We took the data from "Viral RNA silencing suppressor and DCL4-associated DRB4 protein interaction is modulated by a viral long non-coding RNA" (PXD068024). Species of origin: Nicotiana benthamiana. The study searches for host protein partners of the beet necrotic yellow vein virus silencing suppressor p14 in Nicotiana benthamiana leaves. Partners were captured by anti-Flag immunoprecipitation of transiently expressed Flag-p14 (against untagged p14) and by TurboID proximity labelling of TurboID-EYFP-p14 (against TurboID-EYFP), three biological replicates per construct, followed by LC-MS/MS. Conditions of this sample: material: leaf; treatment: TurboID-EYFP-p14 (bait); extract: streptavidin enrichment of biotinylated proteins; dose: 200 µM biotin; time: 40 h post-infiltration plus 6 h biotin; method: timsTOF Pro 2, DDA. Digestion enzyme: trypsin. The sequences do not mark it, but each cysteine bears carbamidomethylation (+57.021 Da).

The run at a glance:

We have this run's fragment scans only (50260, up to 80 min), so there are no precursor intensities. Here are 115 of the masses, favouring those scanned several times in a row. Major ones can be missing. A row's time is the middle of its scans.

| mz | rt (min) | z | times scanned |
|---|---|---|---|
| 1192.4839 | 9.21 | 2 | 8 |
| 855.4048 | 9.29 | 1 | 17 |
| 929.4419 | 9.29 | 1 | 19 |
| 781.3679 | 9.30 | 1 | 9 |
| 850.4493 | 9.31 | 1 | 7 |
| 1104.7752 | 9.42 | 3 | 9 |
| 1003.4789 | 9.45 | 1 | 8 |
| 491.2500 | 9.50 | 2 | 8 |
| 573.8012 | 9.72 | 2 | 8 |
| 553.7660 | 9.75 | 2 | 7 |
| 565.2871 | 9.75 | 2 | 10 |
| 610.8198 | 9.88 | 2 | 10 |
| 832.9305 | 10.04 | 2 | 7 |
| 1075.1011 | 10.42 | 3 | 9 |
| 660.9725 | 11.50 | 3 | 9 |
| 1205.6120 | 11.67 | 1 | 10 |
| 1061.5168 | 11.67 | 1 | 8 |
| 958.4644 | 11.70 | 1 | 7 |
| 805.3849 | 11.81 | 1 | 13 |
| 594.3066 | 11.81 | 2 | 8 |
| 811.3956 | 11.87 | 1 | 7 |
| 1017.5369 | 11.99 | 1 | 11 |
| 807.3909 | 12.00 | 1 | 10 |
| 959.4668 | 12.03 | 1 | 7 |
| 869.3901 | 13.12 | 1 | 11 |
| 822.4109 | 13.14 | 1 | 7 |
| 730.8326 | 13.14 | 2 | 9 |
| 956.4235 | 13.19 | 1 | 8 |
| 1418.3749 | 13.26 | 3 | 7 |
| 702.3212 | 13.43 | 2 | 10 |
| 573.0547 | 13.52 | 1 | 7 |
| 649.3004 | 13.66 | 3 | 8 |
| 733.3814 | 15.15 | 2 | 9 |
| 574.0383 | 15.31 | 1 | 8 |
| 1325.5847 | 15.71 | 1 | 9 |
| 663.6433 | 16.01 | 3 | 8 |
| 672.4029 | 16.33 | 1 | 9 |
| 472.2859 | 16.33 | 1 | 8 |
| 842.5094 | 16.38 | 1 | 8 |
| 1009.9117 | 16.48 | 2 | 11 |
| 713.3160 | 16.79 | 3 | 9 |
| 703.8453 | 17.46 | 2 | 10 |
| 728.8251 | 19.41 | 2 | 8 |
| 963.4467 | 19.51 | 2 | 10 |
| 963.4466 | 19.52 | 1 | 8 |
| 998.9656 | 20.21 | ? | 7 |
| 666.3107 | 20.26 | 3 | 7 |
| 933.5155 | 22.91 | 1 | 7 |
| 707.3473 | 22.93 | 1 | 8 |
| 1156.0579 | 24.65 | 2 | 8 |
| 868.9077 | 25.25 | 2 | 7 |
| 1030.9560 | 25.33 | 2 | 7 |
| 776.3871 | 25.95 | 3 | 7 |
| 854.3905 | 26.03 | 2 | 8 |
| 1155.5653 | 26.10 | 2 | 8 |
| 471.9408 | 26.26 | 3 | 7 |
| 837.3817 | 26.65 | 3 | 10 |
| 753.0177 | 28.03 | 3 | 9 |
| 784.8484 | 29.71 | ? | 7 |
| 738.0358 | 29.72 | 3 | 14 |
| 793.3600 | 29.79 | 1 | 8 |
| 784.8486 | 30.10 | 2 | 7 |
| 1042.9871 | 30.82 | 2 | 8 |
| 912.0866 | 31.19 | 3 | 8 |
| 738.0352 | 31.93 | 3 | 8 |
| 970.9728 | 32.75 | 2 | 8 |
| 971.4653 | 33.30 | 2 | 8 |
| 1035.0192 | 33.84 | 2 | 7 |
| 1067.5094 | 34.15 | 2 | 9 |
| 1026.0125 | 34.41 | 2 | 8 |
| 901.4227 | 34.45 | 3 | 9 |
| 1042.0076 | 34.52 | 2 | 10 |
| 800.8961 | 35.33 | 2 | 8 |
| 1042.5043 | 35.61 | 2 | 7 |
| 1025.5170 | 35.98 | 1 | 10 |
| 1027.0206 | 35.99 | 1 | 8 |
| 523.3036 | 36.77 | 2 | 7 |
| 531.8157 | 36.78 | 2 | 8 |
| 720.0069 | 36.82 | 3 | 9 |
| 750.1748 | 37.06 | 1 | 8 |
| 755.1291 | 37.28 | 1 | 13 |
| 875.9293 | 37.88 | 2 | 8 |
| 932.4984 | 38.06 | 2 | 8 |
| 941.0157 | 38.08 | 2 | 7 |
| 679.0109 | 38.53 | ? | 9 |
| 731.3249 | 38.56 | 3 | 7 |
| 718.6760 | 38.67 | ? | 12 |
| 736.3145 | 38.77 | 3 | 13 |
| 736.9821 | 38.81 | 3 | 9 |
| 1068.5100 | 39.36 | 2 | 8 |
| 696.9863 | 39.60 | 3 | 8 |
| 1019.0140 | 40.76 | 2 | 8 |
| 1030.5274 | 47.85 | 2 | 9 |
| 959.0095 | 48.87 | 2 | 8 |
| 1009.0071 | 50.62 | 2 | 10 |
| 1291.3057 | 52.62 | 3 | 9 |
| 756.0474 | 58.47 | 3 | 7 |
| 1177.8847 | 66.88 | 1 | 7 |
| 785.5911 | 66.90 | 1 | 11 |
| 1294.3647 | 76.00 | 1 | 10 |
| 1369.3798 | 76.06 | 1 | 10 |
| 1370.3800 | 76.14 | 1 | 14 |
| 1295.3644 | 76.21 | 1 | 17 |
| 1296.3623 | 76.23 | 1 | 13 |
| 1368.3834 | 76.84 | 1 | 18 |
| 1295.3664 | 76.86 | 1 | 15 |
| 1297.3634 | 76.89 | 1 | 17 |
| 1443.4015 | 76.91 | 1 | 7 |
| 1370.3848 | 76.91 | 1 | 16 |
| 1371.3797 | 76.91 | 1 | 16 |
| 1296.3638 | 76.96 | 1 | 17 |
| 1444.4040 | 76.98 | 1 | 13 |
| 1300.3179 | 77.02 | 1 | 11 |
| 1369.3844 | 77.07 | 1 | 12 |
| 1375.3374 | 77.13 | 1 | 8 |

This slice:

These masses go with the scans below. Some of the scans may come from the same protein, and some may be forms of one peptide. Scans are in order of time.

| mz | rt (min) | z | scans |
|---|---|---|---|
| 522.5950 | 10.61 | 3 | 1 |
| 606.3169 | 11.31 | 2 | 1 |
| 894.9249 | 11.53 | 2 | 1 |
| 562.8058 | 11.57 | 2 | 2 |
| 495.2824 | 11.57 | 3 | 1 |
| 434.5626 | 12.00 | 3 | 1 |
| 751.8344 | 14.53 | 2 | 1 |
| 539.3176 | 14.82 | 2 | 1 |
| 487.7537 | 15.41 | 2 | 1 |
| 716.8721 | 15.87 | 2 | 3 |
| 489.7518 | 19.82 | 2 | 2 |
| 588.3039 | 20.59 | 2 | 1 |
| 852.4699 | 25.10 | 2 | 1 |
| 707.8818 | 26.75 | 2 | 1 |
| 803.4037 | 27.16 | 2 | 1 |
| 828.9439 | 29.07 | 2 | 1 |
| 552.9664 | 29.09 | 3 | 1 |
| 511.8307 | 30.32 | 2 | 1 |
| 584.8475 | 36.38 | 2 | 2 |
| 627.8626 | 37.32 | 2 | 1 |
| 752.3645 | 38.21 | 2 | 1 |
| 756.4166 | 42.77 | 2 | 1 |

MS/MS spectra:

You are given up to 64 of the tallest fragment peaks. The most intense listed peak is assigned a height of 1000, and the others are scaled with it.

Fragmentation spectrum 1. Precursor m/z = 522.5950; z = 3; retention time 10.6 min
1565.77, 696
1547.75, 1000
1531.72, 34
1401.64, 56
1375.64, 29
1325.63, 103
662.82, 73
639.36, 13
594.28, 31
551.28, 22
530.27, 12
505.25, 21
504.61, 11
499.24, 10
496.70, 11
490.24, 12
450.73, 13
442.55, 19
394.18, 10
Candidate: QIHELQEHFQEK
Confidence in the match: highly likely, 90%
Matched peaks:
1565.77, 696 parent
1547.75, 1000 ?
1531.72, 34 ?
1401.64, 56 b11-18
1375.64, 29 ?
1325.63, 103 ?
662.82, 73 y10^2
639.36, 13 ?
594.28, 31 y9^2
551.28, 22 y4
530.27, 12 ?
505.25, 21 ?
504.61, 11 ?
499.24, 10 ?
496.70, 11 ?
490.24, 12 b4-18
450.73, 13 ?
442.55, 19 ?
394.18, 10 ?

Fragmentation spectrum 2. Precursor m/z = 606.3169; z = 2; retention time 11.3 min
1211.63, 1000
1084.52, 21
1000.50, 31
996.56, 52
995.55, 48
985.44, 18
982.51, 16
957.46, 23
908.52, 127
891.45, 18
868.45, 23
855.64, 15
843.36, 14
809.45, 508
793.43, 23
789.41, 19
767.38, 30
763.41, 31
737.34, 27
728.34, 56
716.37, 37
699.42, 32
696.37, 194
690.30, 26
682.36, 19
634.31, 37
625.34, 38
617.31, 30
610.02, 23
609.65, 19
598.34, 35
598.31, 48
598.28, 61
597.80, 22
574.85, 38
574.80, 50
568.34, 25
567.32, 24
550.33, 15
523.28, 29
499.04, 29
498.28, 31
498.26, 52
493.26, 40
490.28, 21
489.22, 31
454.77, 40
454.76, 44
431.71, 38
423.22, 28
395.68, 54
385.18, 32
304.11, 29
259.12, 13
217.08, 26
Candidate: SESVLETYRK
Confidence in the match: almost certain, 99%
Matched peaks:
1211.63, 1000 parent
1084.52, 21 ?
1000.50, 31 ?
996.56, 52 y8 M+1
995.55, 48 y8
985.44, 18 ?
982.51, 16 ?
957.46, 23 ?
908.52, 127 y7
891.45, 18 ?
868.45, 23 ?
855.64, 15 ?
843.36, 14 ?
809.45, 508 y6
793.43, 23 ?
789.41, 19 ?
767.38, 30 ?
763.41, 31 ?
737.34, 27 ?
728.34, 56 b7-18
716.37, 37 ?
699.42, 32 ?
696.37, 194 y5
690.30, 26 ?
682.36, 19 ?
634.31, 37 ?
625.34, 38 ?
617.31, 30 ?
610.02, 23 ?
609.65, 19 ?
598.34, 35 ?
598.31, 48 ?
598.28, 61 ?
597.80, 22 parent-17^2
574.85, 38 ?
574.80, 50 ?
568.34, 25 ?
567.32, 24 y4
550.33, 15 ?
523.28, 29 ?
499.04, 29 ?
498.28, 31 y8^2
498.26, 52 b5-18
493.26, 40 ?
490.28, 21 ?
489.22, 31 ?
454.77, 40 ?
454.76, 44 y7^2
431.71, 38 ?
423.22, 28 ?
395.68, 54 ?
385.18, 32 b4-18
304.11, 29 b3
259.12, 13 ?
217.08, 26 ?

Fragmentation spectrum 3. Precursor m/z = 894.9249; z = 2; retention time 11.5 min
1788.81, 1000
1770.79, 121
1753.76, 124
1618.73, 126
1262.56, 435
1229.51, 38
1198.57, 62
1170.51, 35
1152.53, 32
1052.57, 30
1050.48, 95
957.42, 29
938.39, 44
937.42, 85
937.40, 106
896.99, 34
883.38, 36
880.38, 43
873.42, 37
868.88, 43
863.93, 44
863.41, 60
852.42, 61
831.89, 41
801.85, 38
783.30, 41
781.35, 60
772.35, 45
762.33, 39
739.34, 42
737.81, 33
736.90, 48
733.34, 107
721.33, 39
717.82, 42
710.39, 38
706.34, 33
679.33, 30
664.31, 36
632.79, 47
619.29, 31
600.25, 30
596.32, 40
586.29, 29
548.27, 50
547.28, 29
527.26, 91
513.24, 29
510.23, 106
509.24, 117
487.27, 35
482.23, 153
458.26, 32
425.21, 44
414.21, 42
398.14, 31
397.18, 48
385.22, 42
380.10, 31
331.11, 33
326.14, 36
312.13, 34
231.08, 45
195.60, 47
Candidate: GLGAGGNPDIGM(ox)NAANESK
Confidence in the match: highly likely, 90%
Matched peaks:
1788.81, 1000 parent
1770.79, 121 ?
1753.76, 124 ?
1618.73, 126 y17
1262.56, 435 y12
1229.51, 38 ?
1198.57, 62 ?
1170.51, 35 b13
1152.53, 32 b13-18
1052.57, 30 ?
1050.48, 95 y10
957.42, 29 ?
938.39, 44 ?
937.42, 85 ?
937.40, 106 y9
896.99, 34 ?
883.38, 36 ?
880.38, 43 y8
873.42, 37 ?
868.88, 43 ?
863.93, 44 ?
863.41, 60 ?
852.42, 61 b10
831.89, 41 ?
801.85, 38 ?
783.30, 41 ?
781.35, 60 y16^2
772.35, 45 y16-18^2
762.33, 39 ?
739.34, 42 b9
737.81, 33 ?
736.90, 48 ?
733.34, 107 y7
721.33, 39 b9-18
717.82, 42 ?
710.39, 38 ?
706.34, 33 ?
679.33, 30 ?
664.31, 36 ?
632.79, 47 ?
619.29, 31 y6
600.25, 30 ?
596.32, 40 ?
586.29, 29 ?
548.27, 50 y5
547.28, 29 ?
527.26, 91 b7
513.24, 29 ?
510.23, 106 b7-17
509.24, 117 b7-18
487.27, 35 ?
482.23, 153 ?
458.26, 32 ?
425.21, 44 ?
414.21, 42 ?
398.14, 31 ?
397.18, 48 ?
385.22, 42 ?
380.10, 31 ?
331.11, 33 ?
326.14, 36 ?
312.13, 34 ?
231.08, 45 ?
195.60, 47 ?

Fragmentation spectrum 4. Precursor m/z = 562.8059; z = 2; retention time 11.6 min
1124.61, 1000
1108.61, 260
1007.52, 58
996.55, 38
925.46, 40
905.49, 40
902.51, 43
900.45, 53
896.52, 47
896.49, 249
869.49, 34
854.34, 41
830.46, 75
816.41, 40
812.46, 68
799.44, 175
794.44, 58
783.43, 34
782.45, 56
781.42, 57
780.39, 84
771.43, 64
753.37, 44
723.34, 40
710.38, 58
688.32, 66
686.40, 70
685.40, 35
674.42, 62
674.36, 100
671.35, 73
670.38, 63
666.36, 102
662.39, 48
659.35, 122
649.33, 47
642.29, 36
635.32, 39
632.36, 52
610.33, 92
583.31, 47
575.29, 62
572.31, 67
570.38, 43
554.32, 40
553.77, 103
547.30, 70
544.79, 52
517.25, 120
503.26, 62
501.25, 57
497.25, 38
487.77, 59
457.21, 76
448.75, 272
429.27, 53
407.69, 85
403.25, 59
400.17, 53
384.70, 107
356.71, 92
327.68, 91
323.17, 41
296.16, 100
Candidate: DLPNDGRIPK
Confidence in the match: highly likely, 90%
Matched peaks:
1124.61, 1000 ?
1108.61, 260 ?
1007.52, 58 ?
996.55, 38 ?
925.46, 40 ?
905.49, 40 ?
902.51, 43 ?
900.45, 53 ?
896.52, 47 ?
896.49, 249 y8
869.49, 34 ?
854.34, 41 ?
830.46, 75 ?
816.41, 40 ?
812.46, 68 ?
799.44, 175 y7
794.44, 58 ?
783.43, 34 ?
782.45, 56 ?
781.42, 57 y7-18
780.39, 84 ?
771.43, 64 ?
753.37, 44 ?
723.34, 40 ?
710.38, 58 ?
688.32, 66 ?
686.40, 70 ?
685.40, 35 y6
674.42, 62 ?
674.36, 100 ?
671.35, 73 ?
670.38, 63 ?
666.36, 102 ?
662.39, 48 ?
659.35, 122 ?
649.33, 47 ?
642.29, 36 ?
635.32, 39 ?
632.36, 52 ?
610.33, 92 ?
583.31, 47 ?
575.29, 62 ?
572.31, 67 ?
570.38, 43 ?
554.32, 40 ?
553.77, 103 ?
547.30, 70 ?
544.79, 52 ?
517.25, 120 ?
503.26, 62 ?
501.25, 57 ?
497.25, 38 ?
487.77, 59 ?
457.21, 76 ?
448.75, 272 y8^2
429.27, 53 ?
407.69, 85 ?
403.25, 59 ?
400.17, 53 ?
384.70, 107 ?
356.71, 92 ?
327.68, 91 ?
323.17, 41 ?
296.16, 100 ?

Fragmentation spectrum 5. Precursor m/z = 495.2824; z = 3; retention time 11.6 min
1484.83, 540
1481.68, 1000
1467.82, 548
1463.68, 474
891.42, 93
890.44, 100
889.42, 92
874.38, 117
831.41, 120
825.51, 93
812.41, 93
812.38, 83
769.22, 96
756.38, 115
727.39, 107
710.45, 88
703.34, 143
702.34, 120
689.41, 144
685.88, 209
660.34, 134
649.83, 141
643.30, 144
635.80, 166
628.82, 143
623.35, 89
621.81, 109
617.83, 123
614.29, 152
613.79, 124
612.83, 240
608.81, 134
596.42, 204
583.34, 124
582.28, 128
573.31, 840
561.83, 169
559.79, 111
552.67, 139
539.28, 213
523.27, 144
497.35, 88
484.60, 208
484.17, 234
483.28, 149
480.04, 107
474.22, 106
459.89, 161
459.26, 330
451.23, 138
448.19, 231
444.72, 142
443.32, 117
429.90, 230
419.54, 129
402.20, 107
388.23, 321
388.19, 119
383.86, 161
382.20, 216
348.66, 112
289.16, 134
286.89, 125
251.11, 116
Candidate: IKVVGVGGGGSNAVNR
Confidence in the match: almost certain, 99%
Matched peaks:
1484.83, 540 ?
1481.68, 1000 ?
1467.82, 548 ?
1463.68, 474 ?
891.42, 93 ?
890.44, 100 ?
889.42, 92 ?
874.38, 117 ?
831.41, 120 y9
825.51, 93 ?
812.41, 93 ?
812.38, 83 ?
769.22, 96 ?
756.38, 115 y8-18
727.39, 107 ?
710.45, 88 b8
703.34, 143 ?
702.34, 120 ?
689.41, 144 ?
685.88, 209 y15^2
660.34, 134 y6
649.83, 141 ?
643.30, 144 ?
635.80, 166 ?
628.82, 143 ?
623.35, 89 ?
621.81, 109 ?
617.83, 123 ?
614.29, 152 ?
613.79, 124 ?
612.83, 240 y14-18^2
608.81, 134 ?
596.42, 204 b6
583.34, 124 ?
582.28, 128 ?
573.31, 840 y5
561.83, 169 ?
559.79, 111 ?
552.67, 139 ?
539.28, 213 ?
523.27, 144 ?
497.35, 88 b5
484.60, 208 ?
484.17, 234 ?
483.28, 149 ?
480.04, 107 ?
474.22, 106 ?
459.89, 161 ?
459.26, 330 y4
451.23, 138 ?
448.19, 231 ?
444.72, 142 y10^2
443.32, 117 ?
429.90, 230 ?
419.54, 129 ?
402.20, 107 ?
388.23, 321 y3
388.19, 119 ?
383.86, 161 ?
382.20, 216 ?
348.66, 112 ?
289.16, 134 y2
286.89, 125 ?
251.11, 116 ?

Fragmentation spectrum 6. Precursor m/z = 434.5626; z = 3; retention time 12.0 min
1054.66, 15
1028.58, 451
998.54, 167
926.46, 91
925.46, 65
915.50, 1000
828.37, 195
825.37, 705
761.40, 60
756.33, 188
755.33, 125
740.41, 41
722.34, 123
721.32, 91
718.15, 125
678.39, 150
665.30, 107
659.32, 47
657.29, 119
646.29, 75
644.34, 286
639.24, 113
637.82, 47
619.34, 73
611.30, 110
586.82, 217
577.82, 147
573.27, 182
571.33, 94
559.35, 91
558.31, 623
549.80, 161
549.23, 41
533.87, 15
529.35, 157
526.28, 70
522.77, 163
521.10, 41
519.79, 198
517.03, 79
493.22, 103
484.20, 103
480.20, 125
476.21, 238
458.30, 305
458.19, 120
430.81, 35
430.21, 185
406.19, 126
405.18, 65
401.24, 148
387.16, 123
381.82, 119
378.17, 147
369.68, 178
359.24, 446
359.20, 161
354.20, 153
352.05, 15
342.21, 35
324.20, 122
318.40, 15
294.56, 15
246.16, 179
Candidate: EGSIDRDAVLAR
Confidence in the match: almost certain, 99%
Matched peaks:
1054.66, 15 ?
1028.58, 451 y9
998.54, 167 ?
926.46, 91 ?
925.46, 65 ?
915.50, 1000 y8
828.37, 195 ?
825.37, 705 ?
761.40, 60 ?
756.33, 188 b7-17
755.33, 125 b7-18
740.41, 41 ?
722.34, 123 ?
721.32, 91 ?
718.15, 125 ?
678.39, 150 ?
665.30, 107 ?
659.32, 47 ?
657.29, 119 ?
646.29, 75 ?
644.34, 286 ?
639.24, 113 ?
637.82, 47 ?
619.34, 73 ?
611.30, 110 ?
586.82, 217 y11^2
577.82, 147 y11-18^2
573.27, 182 ?
571.33, 94 ?
559.35, 91 ?
558.31, 623 y10^2
549.80, 161 y10-17^2
549.23, 41 ?
533.87, 15 ?
529.35, 157 y5
526.28, 70 ?
522.77, 163 ?
521.10, 41 ?
519.79, 198 ?
517.03, 79 ?
493.22, 103 ?
484.20, 103 b5-18
480.20, 125 ?
476.21, 238 ?
458.30, 305 y4
458.19, 120 ?
430.81, 35 ?
430.21, 185 ?
406.19, 126 ?
405.18, 65 ?
401.24, 148 ?
387.16, 123 internal DRD
381.82, 119 ?
378.17, 147 b7-18^2
369.68, 178 ?
359.24, 446 y3
359.20, 161 ?
354.20, 153 ?
352.05, 15 ?
342.21, 35 y3-17
324.20, 122 ?
318.40, 15 ?
294.56, 15 ?
246.16, 179 y2

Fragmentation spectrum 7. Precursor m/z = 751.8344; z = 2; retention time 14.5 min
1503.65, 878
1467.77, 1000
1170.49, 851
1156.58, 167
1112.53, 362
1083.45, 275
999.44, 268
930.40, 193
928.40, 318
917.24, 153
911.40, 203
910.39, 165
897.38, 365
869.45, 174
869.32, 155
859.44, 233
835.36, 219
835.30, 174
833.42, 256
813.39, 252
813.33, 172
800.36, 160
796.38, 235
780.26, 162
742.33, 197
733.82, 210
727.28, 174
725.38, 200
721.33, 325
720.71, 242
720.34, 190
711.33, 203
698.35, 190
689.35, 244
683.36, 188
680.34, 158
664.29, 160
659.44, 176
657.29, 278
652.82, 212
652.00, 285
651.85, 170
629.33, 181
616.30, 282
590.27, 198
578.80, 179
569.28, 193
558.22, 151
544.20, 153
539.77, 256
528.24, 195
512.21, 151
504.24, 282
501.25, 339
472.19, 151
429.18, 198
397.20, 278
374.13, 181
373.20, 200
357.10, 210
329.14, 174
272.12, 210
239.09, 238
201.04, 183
Candidate: EAALGDANADAINNGS
Confidence in the match: more likely than not, 65%
Matched peaks:
1503.65, 878 ?
1467.77, 1000 ?
1170.49, 851 ?
1156.58, 167 ?
1112.53, 362 b12
1083.45, 275 ?
999.44, 268 b11
930.40, 193 ?
928.40, 318 b10
917.24, 153 ?
911.40, 203 ?
910.39, 165 b10-18
897.38, 365 ?
869.45, 174 ?
869.32, 155 ?
859.44, 233 ?
835.36, 219 ?
835.30, 174 ?
833.42, 256 ?
813.39, 252 b9
813.33, 172 ?
800.36, 160 ?
796.38, 235 ?
780.26, 162 ?
742.33, 197 b8
733.82, 210 ?
727.28, 174 ?
725.38, 200 ?
721.33, 325 ?
720.71, 242 ?
720.34, 190 ?
711.33, 203 ?
698.35, 190 ?
689.35, 244 ?
683.36, 188 ?
680.34, 158 ?
664.29, 160 ?
659.44, 176 ?
657.29, 278 ?
652.82, 212 ?
652.00, 285 ?
651.85, 170 ?
629.33, 181 ?
616.30, 282 ?
590.27, 198 ?
578.80, 179 ?
569.28, 193 ?
558.22, 151 ?
544.20, 153 ?
539.77, 256 ?
528.24, 195 ?
512.21, 151 ?
504.24, 282 y5
501.25, 339 ?
472.19, 151 ?
429.18, 198 ?
397.20, 278 ?
374.13, 181 y4-17
373.20, 200 ?
357.10, 210 ?
329.14, 174 ?
272.12, 210 b3
239.09, 238 ?
201.04, 183 ?

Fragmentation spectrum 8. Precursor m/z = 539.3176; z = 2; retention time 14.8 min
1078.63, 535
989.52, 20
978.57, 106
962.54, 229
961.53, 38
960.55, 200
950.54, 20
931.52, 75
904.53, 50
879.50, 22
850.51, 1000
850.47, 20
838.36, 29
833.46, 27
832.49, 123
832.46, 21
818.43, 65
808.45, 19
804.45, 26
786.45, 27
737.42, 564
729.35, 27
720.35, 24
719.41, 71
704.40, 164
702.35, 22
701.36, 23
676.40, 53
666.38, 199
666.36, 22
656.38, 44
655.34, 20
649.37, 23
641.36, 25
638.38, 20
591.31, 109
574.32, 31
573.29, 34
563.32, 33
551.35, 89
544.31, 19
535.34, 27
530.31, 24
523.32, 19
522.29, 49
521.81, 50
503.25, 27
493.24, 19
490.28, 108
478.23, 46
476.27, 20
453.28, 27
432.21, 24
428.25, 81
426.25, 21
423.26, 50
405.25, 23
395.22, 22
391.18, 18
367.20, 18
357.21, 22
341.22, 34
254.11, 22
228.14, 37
Candidate: VQLADKYLK
Confidence in the match: almost certain, 99%
Matched peaks:
1078.63, 535 ?
989.52, 20 ?
978.57, 106 y8
962.54, 229 ?
961.53, 38 y8-17
960.55, 200 y8-18
950.54, 20 ?
931.52, 75 b8
904.53, 50 ?
879.50, 22 ?
850.51, 1000 y7
850.47, 20 ?
838.36, 29 ?
833.46, 27 y7-17
832.49, 123 y7-18
832.46, 21 ?
818.43, 65 b7
808.45, 19 ?
804.45, 26 ?
786.45, 27 ?
737.42, 564 y6
729.35, 27 ?
720.35, 24 ?
719.41, 71 y6-18
704.40, 164 ?
702.35, 22 ?
701.36, 23 ?
676.40, 53 ?
666.38, 199 y5
666.36, 22 ?
656.38, 44 ?
655.34, 20 ?
649.37, 23 ?
641.36, 25 ?
638.38, 20 ?
591.31, 109 ?
574.32, 31 ?
573.29, 34 ?
563.32, 33 ?
551.35, 89 y4
544.31, 19 ?
535.34, 27 ?
530.31, 24 parent-18^2
523.32, 19 ?
522.29, 49 ?
521.81, 50 ?
503.25, 27 ?
493.24, 19 ?
490.28, 108 ?
478.23, 46 ?
476.27, 20 ?
453.28, 27 ?
432.21, 24 ?
428.25, 81 internal LADK
426.25, 21 ?
423.26, 50 y3
405.25, 23 y3-18
395.22, 22 b4-17
391.18, 18 ?
367.20, 18 ?
357.21, 22 ?
341.22, 34 b3
254.11, 22 ?
228.14, 37 b2

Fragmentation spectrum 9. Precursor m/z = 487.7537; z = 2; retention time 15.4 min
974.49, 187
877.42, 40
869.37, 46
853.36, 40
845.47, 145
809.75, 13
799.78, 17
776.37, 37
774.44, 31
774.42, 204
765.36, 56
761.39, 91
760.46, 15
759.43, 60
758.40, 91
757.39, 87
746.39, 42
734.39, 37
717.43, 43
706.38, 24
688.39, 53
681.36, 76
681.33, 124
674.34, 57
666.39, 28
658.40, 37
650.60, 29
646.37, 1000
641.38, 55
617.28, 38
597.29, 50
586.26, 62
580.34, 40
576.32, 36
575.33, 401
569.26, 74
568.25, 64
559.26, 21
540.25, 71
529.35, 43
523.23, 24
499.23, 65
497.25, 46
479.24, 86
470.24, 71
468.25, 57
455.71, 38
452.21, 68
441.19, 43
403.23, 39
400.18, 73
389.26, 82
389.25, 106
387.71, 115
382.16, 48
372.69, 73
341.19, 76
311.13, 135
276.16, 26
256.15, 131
Candidate: EAQAWITR
Confidence in the match: almost certain, 99%
Matched peaks:
974.49, 187 ?
877.42, 40 ?
869.37, 46 ?
853.36, 40 ?
845.47, 145 y7
809.75, 13 ?
799.78, 17 ?
776.37, 37 ?
774.44, 31 ?
774.42, 204 y6
765.36, 56 ?
761.39, 91 ?
760.46, 15 ?
759.43, 60 ?
758.40, 91 ?
757.39, 87 y6-17
746.39, 42 ?
734.39, 37 ?
717.43, 43 ?
706.38, 24 ?
688.39, 53 ?
681.36, 76 ?
681.33, 124 b6-18
674.34, 57 ?
666.39, 28 ?
658.40, 37 ?
650.60, 29 ?
646.37, 1000 y5
641.38, 55 ?
617.28, 38 ?
597.29, 50 ?
586.26, 62 b5
580.34, 40 ?
576.32, 36 ?
575.33, 401 y4
569.26, 74 ?
568.25, 64 b5-18
559.26, 21 ?
540.25, 71 ?
529.35, 43 ?
523.23, 24 ?
499.23, 65 ?
497.25, 46 ?
479.24, 86 parent-17^2
470.24, 71 ?
468.25, 57 ?
455.71, 38 ?
452.21, 68 ?
441.19, 43 ?
403.23, 39 ?
400.18, 73 b4
389.26, 82 ?
389.25, 106 y3
387.71, 115 y6^2
382.16, 48 ?
372.69, 73 ?
341.19, 76 ?
311.13, 135 b3-18
276.16, 26 ?
256.15, 131 ?

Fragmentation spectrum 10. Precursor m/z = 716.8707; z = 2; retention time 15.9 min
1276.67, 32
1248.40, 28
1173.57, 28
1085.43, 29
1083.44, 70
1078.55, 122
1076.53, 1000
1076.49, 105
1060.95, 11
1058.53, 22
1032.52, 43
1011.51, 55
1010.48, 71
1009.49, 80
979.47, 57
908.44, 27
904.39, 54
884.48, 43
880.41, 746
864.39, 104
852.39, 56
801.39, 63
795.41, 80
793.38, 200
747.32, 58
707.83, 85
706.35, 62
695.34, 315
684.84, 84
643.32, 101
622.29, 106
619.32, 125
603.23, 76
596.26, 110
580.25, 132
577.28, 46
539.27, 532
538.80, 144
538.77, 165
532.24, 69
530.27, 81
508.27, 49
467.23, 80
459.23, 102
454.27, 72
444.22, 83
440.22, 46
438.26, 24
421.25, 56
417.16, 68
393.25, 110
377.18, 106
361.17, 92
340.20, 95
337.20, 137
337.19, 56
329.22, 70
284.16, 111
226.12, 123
Candidate: GVSLPVSSSSAQASR
Confidence in the match: almost certain, 99%
Matched peaks:
1276.67, 32 y13
1248.40, 28 ?
1173.57, 28 ?
1085.43, 29 ?
1083.44, 70 ?
1078.55, 122 ?
1076.53, 1000 y11
1076.49, 105 ?
1060.95, 11 ?
1058.53, 22 y11-18
1032.52, 43 ?
1011.51, 55 ?
1010.48, 71 ?
1009.49, 80 ?
979.47, 57 y10
908.44, 27 ?
904.39, 54 ?
884.48, 43 ?
880.41, 746 y9
864.39, 104 ?
852.39, 56 ?
801.39, 63 ?
795.41, 80 ?
793.38, 200 y8
747.32, 58 ?
707.83, 85 ?
706.35, 62 y7
695.34, 315 ?
684.84, 84 ?
643.32, 101 ?
622.29, 106 ?
619.32, 125 y6
603.23, 76 ?
596.26, 110 ?
580.25, 132 ?
577.28, 46 ?
539.27, 532 ?
538.80, 144 ?
538.77, 165 y11^2
532.24, 69 ?
530.27, 81 ?
508.27, 49 ?
467.23, 80 ?
459.23, 102 ?
454.27, 72 b5
444.22, 83 y4-17
440.22, 46 ?
438.26, 24 ?
421.25, 56 ?
417.16, 68 ?
393.25, 110 ?
377.18, 106 ?
361.17, 92 internal VSSS
340.20, 95 ?
337.20, 137 ?
337.19, 56 ?
329.22, 70 ?
284.16, 111 internal PVS
226.12, 123 b3-18

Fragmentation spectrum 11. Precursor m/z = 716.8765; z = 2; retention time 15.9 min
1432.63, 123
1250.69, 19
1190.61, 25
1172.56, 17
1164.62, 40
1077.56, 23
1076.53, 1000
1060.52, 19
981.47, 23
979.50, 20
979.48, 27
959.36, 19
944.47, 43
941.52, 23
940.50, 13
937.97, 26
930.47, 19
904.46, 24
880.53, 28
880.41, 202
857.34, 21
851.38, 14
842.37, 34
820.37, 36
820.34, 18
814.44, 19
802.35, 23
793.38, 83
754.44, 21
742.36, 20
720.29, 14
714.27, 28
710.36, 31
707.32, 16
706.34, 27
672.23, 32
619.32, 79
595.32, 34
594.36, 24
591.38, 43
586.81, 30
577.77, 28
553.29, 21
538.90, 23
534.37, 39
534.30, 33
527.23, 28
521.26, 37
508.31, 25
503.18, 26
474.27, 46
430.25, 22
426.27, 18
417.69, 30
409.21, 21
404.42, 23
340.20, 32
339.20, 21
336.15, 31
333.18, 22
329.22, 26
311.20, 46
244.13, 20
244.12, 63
Same precursor as scan 10 and at about the same time. Shared peaks include that scan's y6, y7, y8, y9, y10 and y11.
Candidate: GVSLPVSSSSAQASR
Confidence in the match: almost certain, 99%
Matched peaks:
1432.63, 123 ?
1250.69, 19 ?
1190.61, 25 ?
1172.56, 17 ?
1164.62, 40 ?
1077.56, 23 ?
1076.53, 1000 y11
1060.52, 19 ?
981.47, 23 ?
979.50, 20 ?
979.48, 27 y10
959.36, 19 ?
944.47, 43 ?
941.52, 23 ?
940.50, 13 ?
937.97, 26 ?
930.47, 19 ?
904.46, 24 ?
880.53, 28 ?
880.41, 202 y9
857.34, 21 ?
851.38, 14 ?
842.37, 34 ?
820.37, 36 ?
820.34, 18 ?
814.44, 19 b9
802.35, 23 ?
793.38, 83 y8
754.44, 21 ?
742.36, 20 ?
720.29, 14 ?
714.27, 28 ?
710.36, 31 ?
707.32, 16 ?
706.34, 27 y7
672.23, 32 ?
619.32, 79 y6
595.32, 34 y12^2
594.36, 24 ?
591.38, 43 ?
586.81, 30 ?
577.77, 28 ?
553.29, 21 ?
538.90, 23 ?
534.37, 39 ?
534.30, 33 ?
527.23, 28 ?
521.26, 37 ?
508.31, 25 ?
503.18, 26 ?
474.27, 46 ?
430.25, 22 ?
426.27, 18 ?
417.69, 30 ?
409.21, 21 ?
404.42, 23 ?
340.20, 32 ?
339.20, 21 b4-18
336.15, 31 ?
333.18, 22 ?
329.22, 26 ?
311.20, 46 ?
244.13, 20 ?
244.12, 63 b3

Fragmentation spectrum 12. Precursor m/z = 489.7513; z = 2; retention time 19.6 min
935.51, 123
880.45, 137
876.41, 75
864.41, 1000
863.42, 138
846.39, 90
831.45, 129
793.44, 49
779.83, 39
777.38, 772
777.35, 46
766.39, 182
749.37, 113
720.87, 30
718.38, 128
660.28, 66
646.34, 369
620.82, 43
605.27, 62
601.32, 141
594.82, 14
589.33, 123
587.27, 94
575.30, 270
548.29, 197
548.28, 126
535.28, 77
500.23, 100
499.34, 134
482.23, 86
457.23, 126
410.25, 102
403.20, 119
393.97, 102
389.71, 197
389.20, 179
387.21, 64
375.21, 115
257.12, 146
Candidate: LSMADIAEK via the M+1 peak
Confidence in the match: almost certain, 99%
Matched peaks:
935.51, 123 ?
880.45, 137 ?
876.41, 75 ?
864.41, 1000 y8
863.42, 138 ?
846.39, 90 y8-18
831.45, 129 ?
793.44, 49 ?
779.83, 39 ?
777.38, 772 y7
777.35, 46 ?
766.39, 182 ?
749.37, 113 ?
720.87, 30 ?
718.38, 128 ?
660.28, 66 ?
646.34, 369 y6
620.82, 43 ?
605.27, 62 ?
601.32, 141 ?
594.82, 14 ?
589.33, 123 ?
587.27, 94 ?
575.30, 270 y5
548.29, 197 ?
548.28, 126 ?
535.28, 77 ?
500.23, 100 ?
499.34, 134 ?
482.23, 86 ?
457.23, 126 ?
410.25, 102 ?
403.20, 119 b4
393.97, 102 ?
389.71, 197 ?
389.20, 179 ?
387.21, 64 ?
375.21, 115 ?
257.12, 146 ?

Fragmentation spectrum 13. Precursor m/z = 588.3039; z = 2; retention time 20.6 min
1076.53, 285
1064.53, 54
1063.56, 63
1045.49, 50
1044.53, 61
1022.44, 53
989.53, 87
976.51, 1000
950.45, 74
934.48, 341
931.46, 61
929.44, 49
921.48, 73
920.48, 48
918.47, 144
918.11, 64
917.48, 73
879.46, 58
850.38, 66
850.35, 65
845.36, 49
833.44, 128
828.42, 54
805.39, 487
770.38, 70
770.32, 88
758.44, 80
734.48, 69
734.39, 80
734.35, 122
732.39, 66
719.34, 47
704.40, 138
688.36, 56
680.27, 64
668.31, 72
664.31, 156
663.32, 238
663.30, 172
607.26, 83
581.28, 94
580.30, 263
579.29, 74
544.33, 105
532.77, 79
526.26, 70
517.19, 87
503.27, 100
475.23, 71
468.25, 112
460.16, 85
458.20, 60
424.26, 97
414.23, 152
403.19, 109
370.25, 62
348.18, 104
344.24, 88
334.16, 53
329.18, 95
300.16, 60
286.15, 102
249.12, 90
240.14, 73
Candidate: VSAIAAWENSK
Confidence in the match: almost certain, 99%
Matched peaks:
1076.53, 285 y10
1064.53, 54 ?
1063.56, 63 ?
1045.49, 50 ?
1044.53, 61 ?
1022.44, 53 ?
989.53, 87 ?
976.51, 1000 ?
950.45, 74 ?
934.48, 341 ?
931.46, 61 ?
929.44, 49 ?
921.48, 73 ?
920.48, 48 ?
918.47, 144 y8
918.11, 64 ?
917.48, 73 ?
879.46, 58 ?
850.38, 66 ?
850.35, 65 ?
845.36, 49 ?
833.44, 128 ?
828.42, 54 b8
805.39, 487 y7
770.38, 70 ?
770.32, 88 ?
758.44, 80 ?
734.48, 69 ?
734.39, 80 ?
734.35, 122 y6
732.39, 66 ?
719.34, 47 ?
704.40, 138 ?
688.36, 56 ?
680.27, 64 ?
668.31, 72 ?
664.31, 156 ?
663.32, 238 y5
663.30, 172 ?
607.26, 83 ?
581.28, 94 ?
580.30, 263 ?
579.29, 74 parent-18^2
544.33, 105 ?
532.77, 79 ?
526.26, 70 ?
517.19, 87 ?
503.27, 100 ?
475.23, 71 ?
468.25, 112 ?
460.16, 85 ?
458.20, 60 ?
424.26, 97 b5-18
414.23, 152 ?
403.19, 109 ?
370.25, 62 ?
348.18, 104 y3
344.24, 88 ?
334.16, 53 ?
329.18, 95 ?
300.16, 60 ?
286.15, 102 ?
249.12, 90 ?
240.14, 73 b3-18

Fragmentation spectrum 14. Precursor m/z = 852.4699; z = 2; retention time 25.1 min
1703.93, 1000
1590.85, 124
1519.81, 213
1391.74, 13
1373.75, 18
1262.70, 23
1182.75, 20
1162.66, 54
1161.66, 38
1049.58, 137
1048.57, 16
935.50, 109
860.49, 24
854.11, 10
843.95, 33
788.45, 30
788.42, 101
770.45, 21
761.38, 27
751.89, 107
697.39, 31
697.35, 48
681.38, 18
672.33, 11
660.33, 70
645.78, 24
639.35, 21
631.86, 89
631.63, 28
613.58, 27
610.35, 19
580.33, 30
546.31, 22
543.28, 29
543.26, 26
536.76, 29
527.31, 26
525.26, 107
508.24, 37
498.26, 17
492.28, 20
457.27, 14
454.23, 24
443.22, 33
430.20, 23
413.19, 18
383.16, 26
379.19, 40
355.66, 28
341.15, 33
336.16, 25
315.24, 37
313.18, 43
Candidate: IAQETILFKDEQIR
Confidence in the match: almost certain, 99%
Matched peaks:
1703.93, 1000 parent
1590.85, 124 y13
1519.81, 213 y12
1391.74, 13 y11
1373.75, 18 y11-18
1262.70, 23 y10
1182.75, 20 ?
1162.66, 54 y9 M+1
1161.66, 38 y9
1049.58, 137 ?
1048.57, 16 y8
935.50, 109 y7
860.49, 24 ?
854.11, 10 ?
843.95, 33 parent-17^2
788.45, 30 ?
788.42, 101 y6
770.45, 21 ?
761.38, 27 ?
751.89, 107 y12-17^2
697.39, 31 ?
697.35, 48 ?
681.38, 18 ?
672.33, 11 ?
660.33, 70 y5
645.78, 24 ?
639.35, 21 ?
631.86, 89 y10^2
631.63, 28 ?
613.58, 27 ?
610.35, 19 ?
580.33, 30 b10^2
546.31, 22 ?
543.28, 29 b5
543.26, 26 ?
536.76, 29 ?
527.31, 26 ?
525.26, 107 b5-18
508.24, 37 ?
498.26, 17 ?
492.28, 20 ?
457.27, 14 ?
454.23, 24 ?
443.22, 33 ?
430.20, 23 ?
413.19, 18 ?
383.16, 26 ?
379.19, 40 ?
355.66, 28 ?
341.15, 33 ?
336.16, 25 ?
315.24, 37 ?
313.18, 43 b3

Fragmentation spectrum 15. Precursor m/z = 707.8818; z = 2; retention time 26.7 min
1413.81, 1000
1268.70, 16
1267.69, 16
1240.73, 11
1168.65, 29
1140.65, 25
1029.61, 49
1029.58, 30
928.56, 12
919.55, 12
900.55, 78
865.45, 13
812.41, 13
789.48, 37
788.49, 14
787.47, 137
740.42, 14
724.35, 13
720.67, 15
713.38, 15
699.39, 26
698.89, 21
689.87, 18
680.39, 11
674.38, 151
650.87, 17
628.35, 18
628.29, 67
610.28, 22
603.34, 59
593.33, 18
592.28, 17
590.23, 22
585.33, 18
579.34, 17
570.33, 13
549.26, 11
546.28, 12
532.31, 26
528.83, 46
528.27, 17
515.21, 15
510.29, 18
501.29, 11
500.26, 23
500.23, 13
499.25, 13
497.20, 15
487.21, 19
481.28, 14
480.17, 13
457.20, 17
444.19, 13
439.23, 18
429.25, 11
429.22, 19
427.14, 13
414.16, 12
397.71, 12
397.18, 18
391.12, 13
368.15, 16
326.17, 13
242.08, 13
Candidate: EGAQEIIAATAAAAK
Confidence in the match: almost certain, 99%
Matched peaks:
1413.81, 1000 ?
1268.70, 16 y14-17
1267.69, 16 y14-18
1240.73, 11 ?
1168.65, 29 ?
1140.65, 25 y12-17
1029.61, 49 y11
1029.58, 30 ?
928.56, 12 ?
919.55, 12 ?
900.55, 78 y10
865.45, 13 b9-18
812.41, 13 b8
789.48, 37 ?
788.49, 14 ?
787.47, 137 y9
740.42, 14 ?
724.35, 13 b7-17
720.67, 15 ?
713.38, 15 ?
699.39, 26 parent-18^2 M+1
698.89, 21 parent-18^2
689.87, 18 ?
680.39, 11 ?
674.38, 151 y8
650.87, 17 ?
628.35, 18 ?
628.29, 67 b6
610.28, 22 b6-18
603.34, 59 y7
593.33, 18 ?
592.28, 17 ?
590.23, 22 ?
585.33, 18 y7-18
579.34, 17 y12^2
570.33, 13 y12-18^2
549.26, 11 ?
546.28, 12 ?
532.31, 26 y6
528.83, 46 ?
528.27, 17 ?
515.21, 15 b5
510.29, 18 ?
501.29, 11 ?
500.26, 23 ?
500.23, 13 ?
499.25, 13 ?
497.20, 15 b5-18
487.21, 19 a5
481.28, 14 ?
480.17, 13 ?
457.20, 17 ?
444.19, 13 ?
439.23, 18 ?
429.25, 11 ?
429.22, 19 ?
427.14, 13 ?
414.16, 12 ?
397.71, 12 ?
397.18, 18 ?
391.12, 13 ?
368.15, 16 b4-18
326.17, 13 ?
242.08, 13 ?

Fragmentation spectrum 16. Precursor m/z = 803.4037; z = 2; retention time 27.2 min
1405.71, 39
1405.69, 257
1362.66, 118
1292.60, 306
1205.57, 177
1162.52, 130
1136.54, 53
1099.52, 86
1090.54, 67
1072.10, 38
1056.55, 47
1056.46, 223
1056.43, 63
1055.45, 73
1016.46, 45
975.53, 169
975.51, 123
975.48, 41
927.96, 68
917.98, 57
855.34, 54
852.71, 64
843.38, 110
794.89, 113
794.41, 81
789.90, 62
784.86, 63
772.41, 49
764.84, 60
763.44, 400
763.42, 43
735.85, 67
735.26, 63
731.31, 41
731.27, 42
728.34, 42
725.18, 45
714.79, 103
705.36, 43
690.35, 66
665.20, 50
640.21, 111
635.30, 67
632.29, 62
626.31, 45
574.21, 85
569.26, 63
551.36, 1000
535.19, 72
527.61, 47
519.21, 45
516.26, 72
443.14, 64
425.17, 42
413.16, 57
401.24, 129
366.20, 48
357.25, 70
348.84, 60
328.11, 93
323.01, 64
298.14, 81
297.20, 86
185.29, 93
Candidate: SILSDDPDPDPPIPK
Confidence in the match: almost certain, 99%
Matched peaks:
1405.71, 39 ?
1405.69, 257 y13
1362.66, 118 b13
1292.60, 306 y12
1205.57, 177 y11
1162.52, 130 ?
1136.54, 53 ?
1099.52, 86 ?
1090.54, 67 y10
1072.10, 38 ?
1056.55, 47 ?
1056.46, 223 ?
1056.43, 63 ?
1055.45, 73 b10
1016.46, 45 ?
975.53, 169 ?
975.51, 123 y9
975.48, 41 ?
927.96, 68 ?
917.98, 57 ?
855.34, 54 ?
852.71, 64 ?
843.38, 110 b8
794.89, 113 parent-17^2
794.41, 81 parent-18^2
789.90, 62 ?
784.86, 63 ?
772.41, 49 ?
764.84, 60 ?
763.44, 400 y7
763.42, 43 ?
735.85, 67 ?
735.26, 63 ?
731.31, 41 ?
731.27, 42 ?
728.34, 42 b7
725.18, 45 ?
714.79, 103 ?
705.36, 43 ?
690.35, 66 ?
665.20, 50 ?
640.21, 111 ?
635.30, 67 ?
632.29, 62 ?
626.31, 45 ?
574.21, 85 ?
569.26, 63 ?
551.36, 1000 y5
535.19, 72 ?
527.61, 47 ?
519.21, 45 ?
516.26, 72 b5
443.14, 64 ?
425.17, 42 internal DPDP
413.16, 57 ?
401.24, 129 b4
366.20, 48 ?
357.25, 70 y3
348.84, 60 ?
328.11, 93 ?
323.01, 64 ?
298.14, 81 ?
297.20, 86 ?
185.29, 93 ?

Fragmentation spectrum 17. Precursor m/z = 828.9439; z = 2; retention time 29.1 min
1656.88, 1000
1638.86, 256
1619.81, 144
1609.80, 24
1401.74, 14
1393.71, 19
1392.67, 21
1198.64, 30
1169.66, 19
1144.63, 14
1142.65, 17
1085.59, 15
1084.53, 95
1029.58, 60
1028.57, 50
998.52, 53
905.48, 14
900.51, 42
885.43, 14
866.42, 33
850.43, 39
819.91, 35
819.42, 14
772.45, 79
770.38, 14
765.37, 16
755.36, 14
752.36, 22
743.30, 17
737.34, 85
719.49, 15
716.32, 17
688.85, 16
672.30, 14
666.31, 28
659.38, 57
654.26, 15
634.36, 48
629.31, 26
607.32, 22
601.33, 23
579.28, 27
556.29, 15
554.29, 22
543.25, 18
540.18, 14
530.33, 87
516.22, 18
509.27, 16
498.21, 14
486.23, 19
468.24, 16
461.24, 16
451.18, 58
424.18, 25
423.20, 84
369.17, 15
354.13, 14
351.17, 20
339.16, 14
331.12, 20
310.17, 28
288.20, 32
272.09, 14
Candidate: EKEELQQLEIELR
Confidence in the match: almost certain, 99%
Matched peaks:
1656.88, 1000 parent
1638.86, 256 ?
1619.81, 144 ?
1609.80, 24 ?
1401.74, 14 ?
1393.71, 19 ?
1392.67, 21 ?
1198.64, 30 ?
1169.66, 19 ?
1144.63, 14 ?
1142.65, 17 ?
1085.59, 15 ?
1084.53, 95 ?
1029.58, 60 y8 M+1
1028.57, 50 y8
998.52, 53 b8
905.48, 14 ?
900.51, 42 y7
885.43, 14 b7
866.42, 33 ?
850.43, 39 ?
819.91, 35 ?
819.42, 14 ?
772.45, 79 y6
770.38, 14 ?
765.37, 16 ?
755.36, 14 ?
752.36, 22 ?
743.30, 17 ?
737.34, 85 ?
719.49, 15 ?
716.32, 17 ?
688.85, 16 ?
672.30, 14 ?
666.31, 28 ?
659.38, 57 y5
654.26, 15 ?
634.36, 48 ?
629.31, 26 b5
607.32, 22 ?
601.33, 23 ?
579.28, 27 ?
556.29, 15 ?
554.29, 22 ?
543.25, 18 ?
540.18, 14 ?
530.33, 87 y4
516.22, 18 b4
509.27, 16 ?
498.21, 14 b4-18
486.23, 19 ?
468.24, 16 ?
461.24, 16 ?
451.18, 58 ?
424.18, 25 ?
423.20, 84 ?
369.17, 15 b3-18
354.13, 14 ?
351.17, 20 ?
339.16, 14 ?
331.12, 20 ?
310.17, 28 ?
288.20, 32 y2
272.09, 14 ?

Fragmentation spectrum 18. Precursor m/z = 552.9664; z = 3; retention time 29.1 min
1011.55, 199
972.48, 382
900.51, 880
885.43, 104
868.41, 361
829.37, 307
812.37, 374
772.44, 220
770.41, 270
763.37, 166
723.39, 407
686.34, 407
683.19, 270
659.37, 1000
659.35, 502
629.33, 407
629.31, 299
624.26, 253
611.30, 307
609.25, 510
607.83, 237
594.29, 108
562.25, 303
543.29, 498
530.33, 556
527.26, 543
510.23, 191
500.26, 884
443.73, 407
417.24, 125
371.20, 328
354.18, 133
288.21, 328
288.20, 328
Same neutral mass as scan 17, at another charge and at about the same time. Shared peaks include scan 17's b5, b7, y2, y4, y5, y6 and y7.
Candidate: EKEELQQLEIELR
Confidence in the match: almost certain, 99%
Matched peaks:
1011.55, 199 y8-17
972.48, 382 ?
900.51, 880 y7
885.43, 104 b7
868.41, 361 b7-17
829.37, 307 ?
812.37, 374 ?
772.44, 220 y6
770.41, 270 ?
763.37, 166 ?
723.39, 407 ?
686.34, 407 ?
683.19, 270 ?
659.37, 1000 y5
659.35, 502 ?
629.33, 407 ?
629.31, 299 b5
624.26, 253 ?
611.30, 307 b5-18
609.25, 510 ?
607.83, 237 ?
594.29, 108 ?
562.25, 303 ?
543.29, 498 ?
530.33, 556 y4
527.26, 543 ?
510.23, 191 ?
500.26, 884 ?
443.73, 407 ?
417.24, 125 y3
371.20, 328 ?
354.18, 133 ?
288.21, 328 ?
288.20, 328 y2

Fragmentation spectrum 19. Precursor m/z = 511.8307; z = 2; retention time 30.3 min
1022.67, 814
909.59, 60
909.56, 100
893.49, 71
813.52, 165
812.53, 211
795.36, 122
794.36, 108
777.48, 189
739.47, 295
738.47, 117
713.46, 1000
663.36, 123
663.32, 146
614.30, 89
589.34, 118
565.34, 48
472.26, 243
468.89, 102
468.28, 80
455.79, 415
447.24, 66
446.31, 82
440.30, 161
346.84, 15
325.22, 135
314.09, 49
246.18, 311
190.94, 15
Candidate: IPVPLGTVVK
Confidence in the match: almost certain, 99%
Matched peaks:
1022.67, 814 parent
909.59, 60 y9
909.56, 100 ?
893.49, 71 ?
813.52, 165 ?
812.53, 211 y8
795.36, 122 ?
794.36, 108 ?
777.48, 189 b8
739.47, 295 ?
738.47, 117 ?
713.46, 1000 y7
663.36, 123 ?
663.32, 146 ?
614.30, 89 ?
589.34, 118 ?
565.34, 48 ?
472.26, 243 ?
468.89, 102 ?
468.28, 80 internal PLGTV
455.79, 415 ?
447.24, 66 ?
446.31, 82 y4
440.30, 161 ?
346.84, 15 ?
325.22, 135 ?
314.09, 49 ?
246.18, 311 y2
190.94, 15 ?

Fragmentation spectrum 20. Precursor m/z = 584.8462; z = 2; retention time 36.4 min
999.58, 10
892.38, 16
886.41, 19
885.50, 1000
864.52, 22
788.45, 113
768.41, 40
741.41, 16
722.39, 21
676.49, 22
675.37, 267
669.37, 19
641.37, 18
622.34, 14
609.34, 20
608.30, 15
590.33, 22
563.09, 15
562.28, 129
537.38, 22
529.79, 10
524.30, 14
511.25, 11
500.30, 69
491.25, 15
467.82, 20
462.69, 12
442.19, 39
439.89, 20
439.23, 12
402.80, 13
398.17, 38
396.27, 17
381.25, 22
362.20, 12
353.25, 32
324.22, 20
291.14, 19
Candidate: GLIPILAEGSAK
Confidence in the match: about even, 50%
Also possible: GLIPLLAEGSAK (about even, 50%)
The sequence fits with Ile and with Leu.
Matched peaks, assuming the first:
999.58, 10 ?
892.38, 16 ?
886.41, 19 ?
885.50, 1000 y9
864.52, 22 b9
788.45, 113 y8
768.41, 40 ?
741.41, 16 ?
722.39, 21 ?
676.49, 22 ?
675.37, 267 y7
669.37, 19 ?
641.37, 18 ?
622.34, 14 ?
609.34, 20 ?
608.30, 15 ?
590.33, 22 ?
563.09, 15 ?
562.28, 129 y6
537.38, 22 ?
529.79, 10 ?
524.30, 14 internal PILAE
511.25, 11 ?
500.30, 69 ?
491.25, 15 y5
467.82, 20 ?
462.69, 12 ?
442.19, 39 ?
439.89, 20 ?
439.23, 12 ?
402.80, 13 ?
398.17, 38 ?
396.27, 17 ?
381.25, 22 b4
362.20, 12 y4
353.25, 32 ?
324.22, 20 ?
291.14, 19 ?

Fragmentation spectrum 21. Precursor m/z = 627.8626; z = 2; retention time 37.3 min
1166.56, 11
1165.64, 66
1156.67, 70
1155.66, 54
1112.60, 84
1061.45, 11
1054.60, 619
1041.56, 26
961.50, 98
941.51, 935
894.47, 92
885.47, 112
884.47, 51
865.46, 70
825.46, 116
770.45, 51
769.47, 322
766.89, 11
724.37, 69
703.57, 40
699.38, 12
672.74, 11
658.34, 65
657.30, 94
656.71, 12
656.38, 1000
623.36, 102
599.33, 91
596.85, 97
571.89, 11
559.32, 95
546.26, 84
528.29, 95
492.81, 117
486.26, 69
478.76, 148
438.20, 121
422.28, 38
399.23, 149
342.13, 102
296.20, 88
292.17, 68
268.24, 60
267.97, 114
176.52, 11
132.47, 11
Candidate: VTIGDLPPLMAK
Confidence in the match: almost certain, 99%
Matched peaks:
1166.56, 11 ?
1165.64, 66 ?
1156.67, 70 y11 M+1
1155.66, 54 y11
1112.60, 84 ?
1061.45, 11 ?
1054.60, 619 y10
1041.56, 26 ?
961.50, 98 ?
941.51, 935 y9
894.47, 92 ?
885.47, 112 ?
884.47, 51 ?
865.46, 70 ?
825.46, 116 ?
770.45, 51 ?
769.47, 322 y7
766.89, 11 ?
724.37, 69 ?
703.57, 40 ?
699.38, 12 ?
672.74, 11 ?
658.34, 65 ?
657.30, 94 ?
656.71, 12 ?
656.38, 1000 y6
623.36, 102 ?
599.33, 91 b6
596.85, 97 ?
571.89, 11 ?
559.32, 95 y5
546.26, 84 ?
528.29, 95 ?
492.81, 117 ?
486.26, 69 b5
478.76, 148 ?
438.20, 121 ?
422.28, 38 ?
399.23, 149 ?
342.13, 102 ?
296.20, 88 b3-18
292.17, 68 ?
268.24, 60 ?
267.97, 114 ?
176.52, 11 ?
132.47, 11 ?

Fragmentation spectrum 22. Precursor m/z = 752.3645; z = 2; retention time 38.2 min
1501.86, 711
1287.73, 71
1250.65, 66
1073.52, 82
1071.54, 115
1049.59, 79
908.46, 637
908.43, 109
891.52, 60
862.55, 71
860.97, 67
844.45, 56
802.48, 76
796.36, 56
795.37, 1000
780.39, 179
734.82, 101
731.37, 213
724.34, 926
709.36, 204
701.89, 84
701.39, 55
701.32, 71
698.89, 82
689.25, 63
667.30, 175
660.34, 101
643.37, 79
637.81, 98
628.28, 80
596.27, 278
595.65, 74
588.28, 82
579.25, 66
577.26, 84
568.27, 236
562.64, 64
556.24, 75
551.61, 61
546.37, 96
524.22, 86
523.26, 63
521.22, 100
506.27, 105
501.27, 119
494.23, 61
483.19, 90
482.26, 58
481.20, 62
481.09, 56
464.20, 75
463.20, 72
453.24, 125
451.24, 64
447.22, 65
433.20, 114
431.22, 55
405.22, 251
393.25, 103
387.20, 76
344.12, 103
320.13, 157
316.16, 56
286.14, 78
Candidate: LDGFYIAPAFM(ox)DK
Confidence in the match: almost certain, 99%
Matched peaks:
1501.86, 711 ?
1287.73, 71 ?
1250.65, 66 ?
1073.52, 82 ?
1071.54, 115 y9
1049.59, 79 ?
908.46, 637 y8
908.43, 109 ?
891.52, 60 ?
862.55, 71 ?
860.97, 67 ?
844.45, 56 y8-64
802.48, 76 ?
796.36, 56 ?
795.37, 1000 y7
780.39, 179 b7
734.82, 101 ?
731.37, 213 y7-64
724.34, 926 y6
709.36, 204 b6
701.89, 84 ?
701.39, 55 ?
701.32, 71 ?
698.89, 82 ?
689.25, 63 ?
667.30, 175 ?
660.34, 101 y6-64
643.37, 79 ?
637.81, 98 ?
628.28, 80 ?
596.27, 278 b5
595.65, 74 ?
588.28, 82 ?
579.25, 66 ?
577.26, 84 ?
568.27, 236 a5
562.64, 64 ?
556.24, 75 y4
551.61, 61 ?
546.37, 96 ?
524.22, 86 ?
523.26, 63 ?
521.22, 100 ?
506.27, 105 ?
501.27, 119 ?
494.23, 61 ?
483.19, 90 internal DGFY
482.26, 58 ?
481.20, 62 ?
481.09, 56 ?
464.20, 75 ?
463.20, 72 internal PAFM(ox)
453.24, 125 ?
451.24, 64 ?
447.22, 65 ?
433.20, 114 b4
431.22, 55 ?
405.22, 251 ?
393.25, 103 ?
387.20, 76 internal APAF
344.12, 103 ?
320.13, 157 internal DGF
316.16, 56 internal PAF
286.14, 78 b3

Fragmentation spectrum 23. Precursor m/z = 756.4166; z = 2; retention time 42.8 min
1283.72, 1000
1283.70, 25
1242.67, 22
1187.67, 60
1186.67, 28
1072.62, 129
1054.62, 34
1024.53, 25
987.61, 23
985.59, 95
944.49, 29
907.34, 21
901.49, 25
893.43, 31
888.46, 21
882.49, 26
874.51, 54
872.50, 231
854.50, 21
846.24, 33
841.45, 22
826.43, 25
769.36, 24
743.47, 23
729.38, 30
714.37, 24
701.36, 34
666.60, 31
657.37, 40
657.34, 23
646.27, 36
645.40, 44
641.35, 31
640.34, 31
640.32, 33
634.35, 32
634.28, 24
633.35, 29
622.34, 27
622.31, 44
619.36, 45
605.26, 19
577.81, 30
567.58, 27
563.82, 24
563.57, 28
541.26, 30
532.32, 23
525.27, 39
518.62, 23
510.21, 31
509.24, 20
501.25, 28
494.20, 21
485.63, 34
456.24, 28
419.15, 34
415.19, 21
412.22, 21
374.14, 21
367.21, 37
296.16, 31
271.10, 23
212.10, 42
Candidate: DLPNSIEVIDGVIK
Confidence in the match: highly likely, 90%
Matched peaks:
1283.72, 1000 y12
1283.70, 25 ?
1242.67, 22 ?
1187.67, 60 ?
1186.67, 28 y11
1072.62, 129 y10
1054.62, 34 y10-18
1024.53, 25 ?
987.61, 23 ?
985.59, 95 y9
944.49, 29 ?
907.34, 21 ?
901.49, 25 ?
893.43, 31 ?
888.46, 21 ?
882.49, 26 ?
874.51, 54 ?
872.50, 231 y8
854.50, 21 y8-18
846.24, 33 ?
841.45, 22 ?
826.43, 25 ?
769.36, 24 b7
743.47, 23 y7
729.38, 30 ?
714.37, 24 ?
701.36, 34 ?
666.60, 31 ?
657.37, 40 ?
657.34, 23 ?
646.27, 36 ?
645.40, 44 ?
641.35, 31 ?
640.34, 31 ?
640.32, 33 b6
634.35, 32 ?
634.28, 24 ?
633.35, 29 y12-18^2
622.34, 27 ?
622.31, 44 b6-18
619.36, 45 ?
605.26, 19 ?
577.81, 30 ?
567.58, 27 ?
563.82, 24 ?
563.57, 28 ?
541.26, 30 internal PNSIE
532.32, 23 ?
525.27, 39 ?
518.62, 23 ?
510.21, 31 b5-17
509.24, 20 b5-18
501.25, 28 ?
494.20, 21 ?
485.63, 34 ?
456.24, 28 ?
419.15, 34 ?
415.19, 21 ?
412.22, 21 ?
374.14, 21 ?
367.21, 37 ?
296.16, 31 ?
271.10, 23 ?
212.10, 42 ?

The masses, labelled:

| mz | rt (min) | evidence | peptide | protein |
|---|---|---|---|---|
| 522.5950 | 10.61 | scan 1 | QIHELQEHFQEK | Uncharacterized protein LOC104219681 isoform X1 (A0A1U7VQL9) |
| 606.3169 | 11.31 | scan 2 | SESVLETYRK | a variant or close relative of BSD domain-containing protein 1-like (A0A1U7W3N8) |
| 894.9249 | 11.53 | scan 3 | GLGAGGNPDIGM(ox)NAANESK | Cell division protein FtsZ homolog 2-2, chloroplastic-like (A0A1U7YJ81) |
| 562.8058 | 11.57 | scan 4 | DLPNDGRIPK | Pyruvate kinase (A0A1U7WKB6) |
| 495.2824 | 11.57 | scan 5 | IKVVGVGGGGSNAVNR | Cell division protein FtsZ homolog 2-2, chloroplastic-like (A0A1U7YJ81) |
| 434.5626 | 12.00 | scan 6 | EGSIDRDAVLAR | Remorin-like isoform X1 (A0A1U7WU25) |
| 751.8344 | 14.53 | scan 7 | EAALGDANADAINNGS (uncertain) | Ribulose bisphosphate carboxylase/oxygenase activase 1, chloroplastic (Q40460), if the peptide is right |
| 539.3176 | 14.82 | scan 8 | VQLADKYLK | Ribulose bisphosphate carboxylase/oxygenase activase 1, chloroplastic (Q40460) |
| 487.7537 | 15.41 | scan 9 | EAQAWITR | Uncharacterized protein LOC104219681 isoform X1 (A0A1U7VQL9) |
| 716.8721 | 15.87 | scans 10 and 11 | GVSLPVSSSSAQASR | Uncharacterized protein LOC104219681 isoform X1 (A0A1U7VQL9) |
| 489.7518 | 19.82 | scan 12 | LSMADIAEK via the M+1 peak | DNA-directed RNA polymerase subunit (A0A1U7WNT2) |
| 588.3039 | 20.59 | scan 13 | VSAIAAWENSK | Remorin-like isoform X1 (A0A1U7WU25) |
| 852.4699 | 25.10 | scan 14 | IAQETILFKDEQIR | Uncharacterized protein LOC104219681 isoform X1 (A0A1U7VQL9) |
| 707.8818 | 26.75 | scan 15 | EGAQEIIAATAAAAK | Uncharacterized protein LOC104219681 isoform X1 (A0A1U7VQL9) |
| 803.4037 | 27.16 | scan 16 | SILSDDPDPDPPIPK | BSD domain-containing protein 1-like (A0A1U7W3N8) |
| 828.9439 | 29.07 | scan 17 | EKEELQQLEIELR | Uncharacterized protein LOC104219681 isoform X1 (A0A1U7VQL9) |
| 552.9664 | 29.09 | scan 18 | EKEELQQLEIELR | Uncharacterized protein LOC104219681 isoform X1 (A0A1U7VQL9) |
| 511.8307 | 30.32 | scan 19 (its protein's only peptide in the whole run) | IPVPLGTVVK | Probable GTP-binding protein OBGC2 (A0A1U7VZ77) (rests on one peptide) |
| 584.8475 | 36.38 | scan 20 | GLIPILAEGSAK (I or L uncertain) | Pyruvate kinase (A0A1U7WKB6) |
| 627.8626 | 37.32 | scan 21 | VTIGDLPPLMAK | Fimbrin-1-like isoform X1 (A0A1U7X3B1) |
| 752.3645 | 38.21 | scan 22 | LDGFYIAPAFM(ox)DK | Ribulose bisphosphate carboxylase/oxygenase activase 1, chloroplastic (Q40460) |
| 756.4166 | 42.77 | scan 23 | DLPNSIEVIDGVIK | BSD domain-containing protein 1-like (A0A1U7W3N8) |

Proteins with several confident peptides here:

- Scans 1, 9, 10, 11, 14, 15, 17 and 18: 6 peptides of Uncharacterized protein LOC104219681 isoform X1 (LOC104219681, A0A1U7VQL9, Nicotiana sylvestris). These scans cover residues 14-28, 97-109, 208-219, 232-253 and 703-717 of its 866 residues.
- Scans 2, 16 and 23: 3 peptides of BSD domain-containing protein 1-like (LOC104220119, A0A1U7W3N8, Nicotiana sylvestris) or of its close relatives.
- Scans 3 and 5: 2 peptides of Cell division protein FtsZ homolog 2-2, chloroplastic-like (LOC104247655, A0A1U7YJ81, Nicotiana sylvestris). These scans cover residues 110-125 and 166-184 of its 468 residues.
- Scans 4 and 20: 2 peptides of Pyruvate kinase (LOC104225052, A0A1U7WKB6, Nicotiana sylvestris). These scans cover residues 12-21 and 451-462 of its 510 residues.
- Scans 6 and 13: 2 peptides of Remorin-like isoform X1 (LOC104227621, A0A1U7WU25, Nicotiana sylvestris). These scans cover residues 81-92 and 121-131 of its 207 residues.
- Scans 8 and 22: 2 peptides of Ribulose bisphosphate carboxylase/oxygenase activase 1, chloroplastic (Q40460, Nicotiana tabacum). These scans cover residues 132-144 and 414-422 of its 442 residues. Scan 7 may belong here too.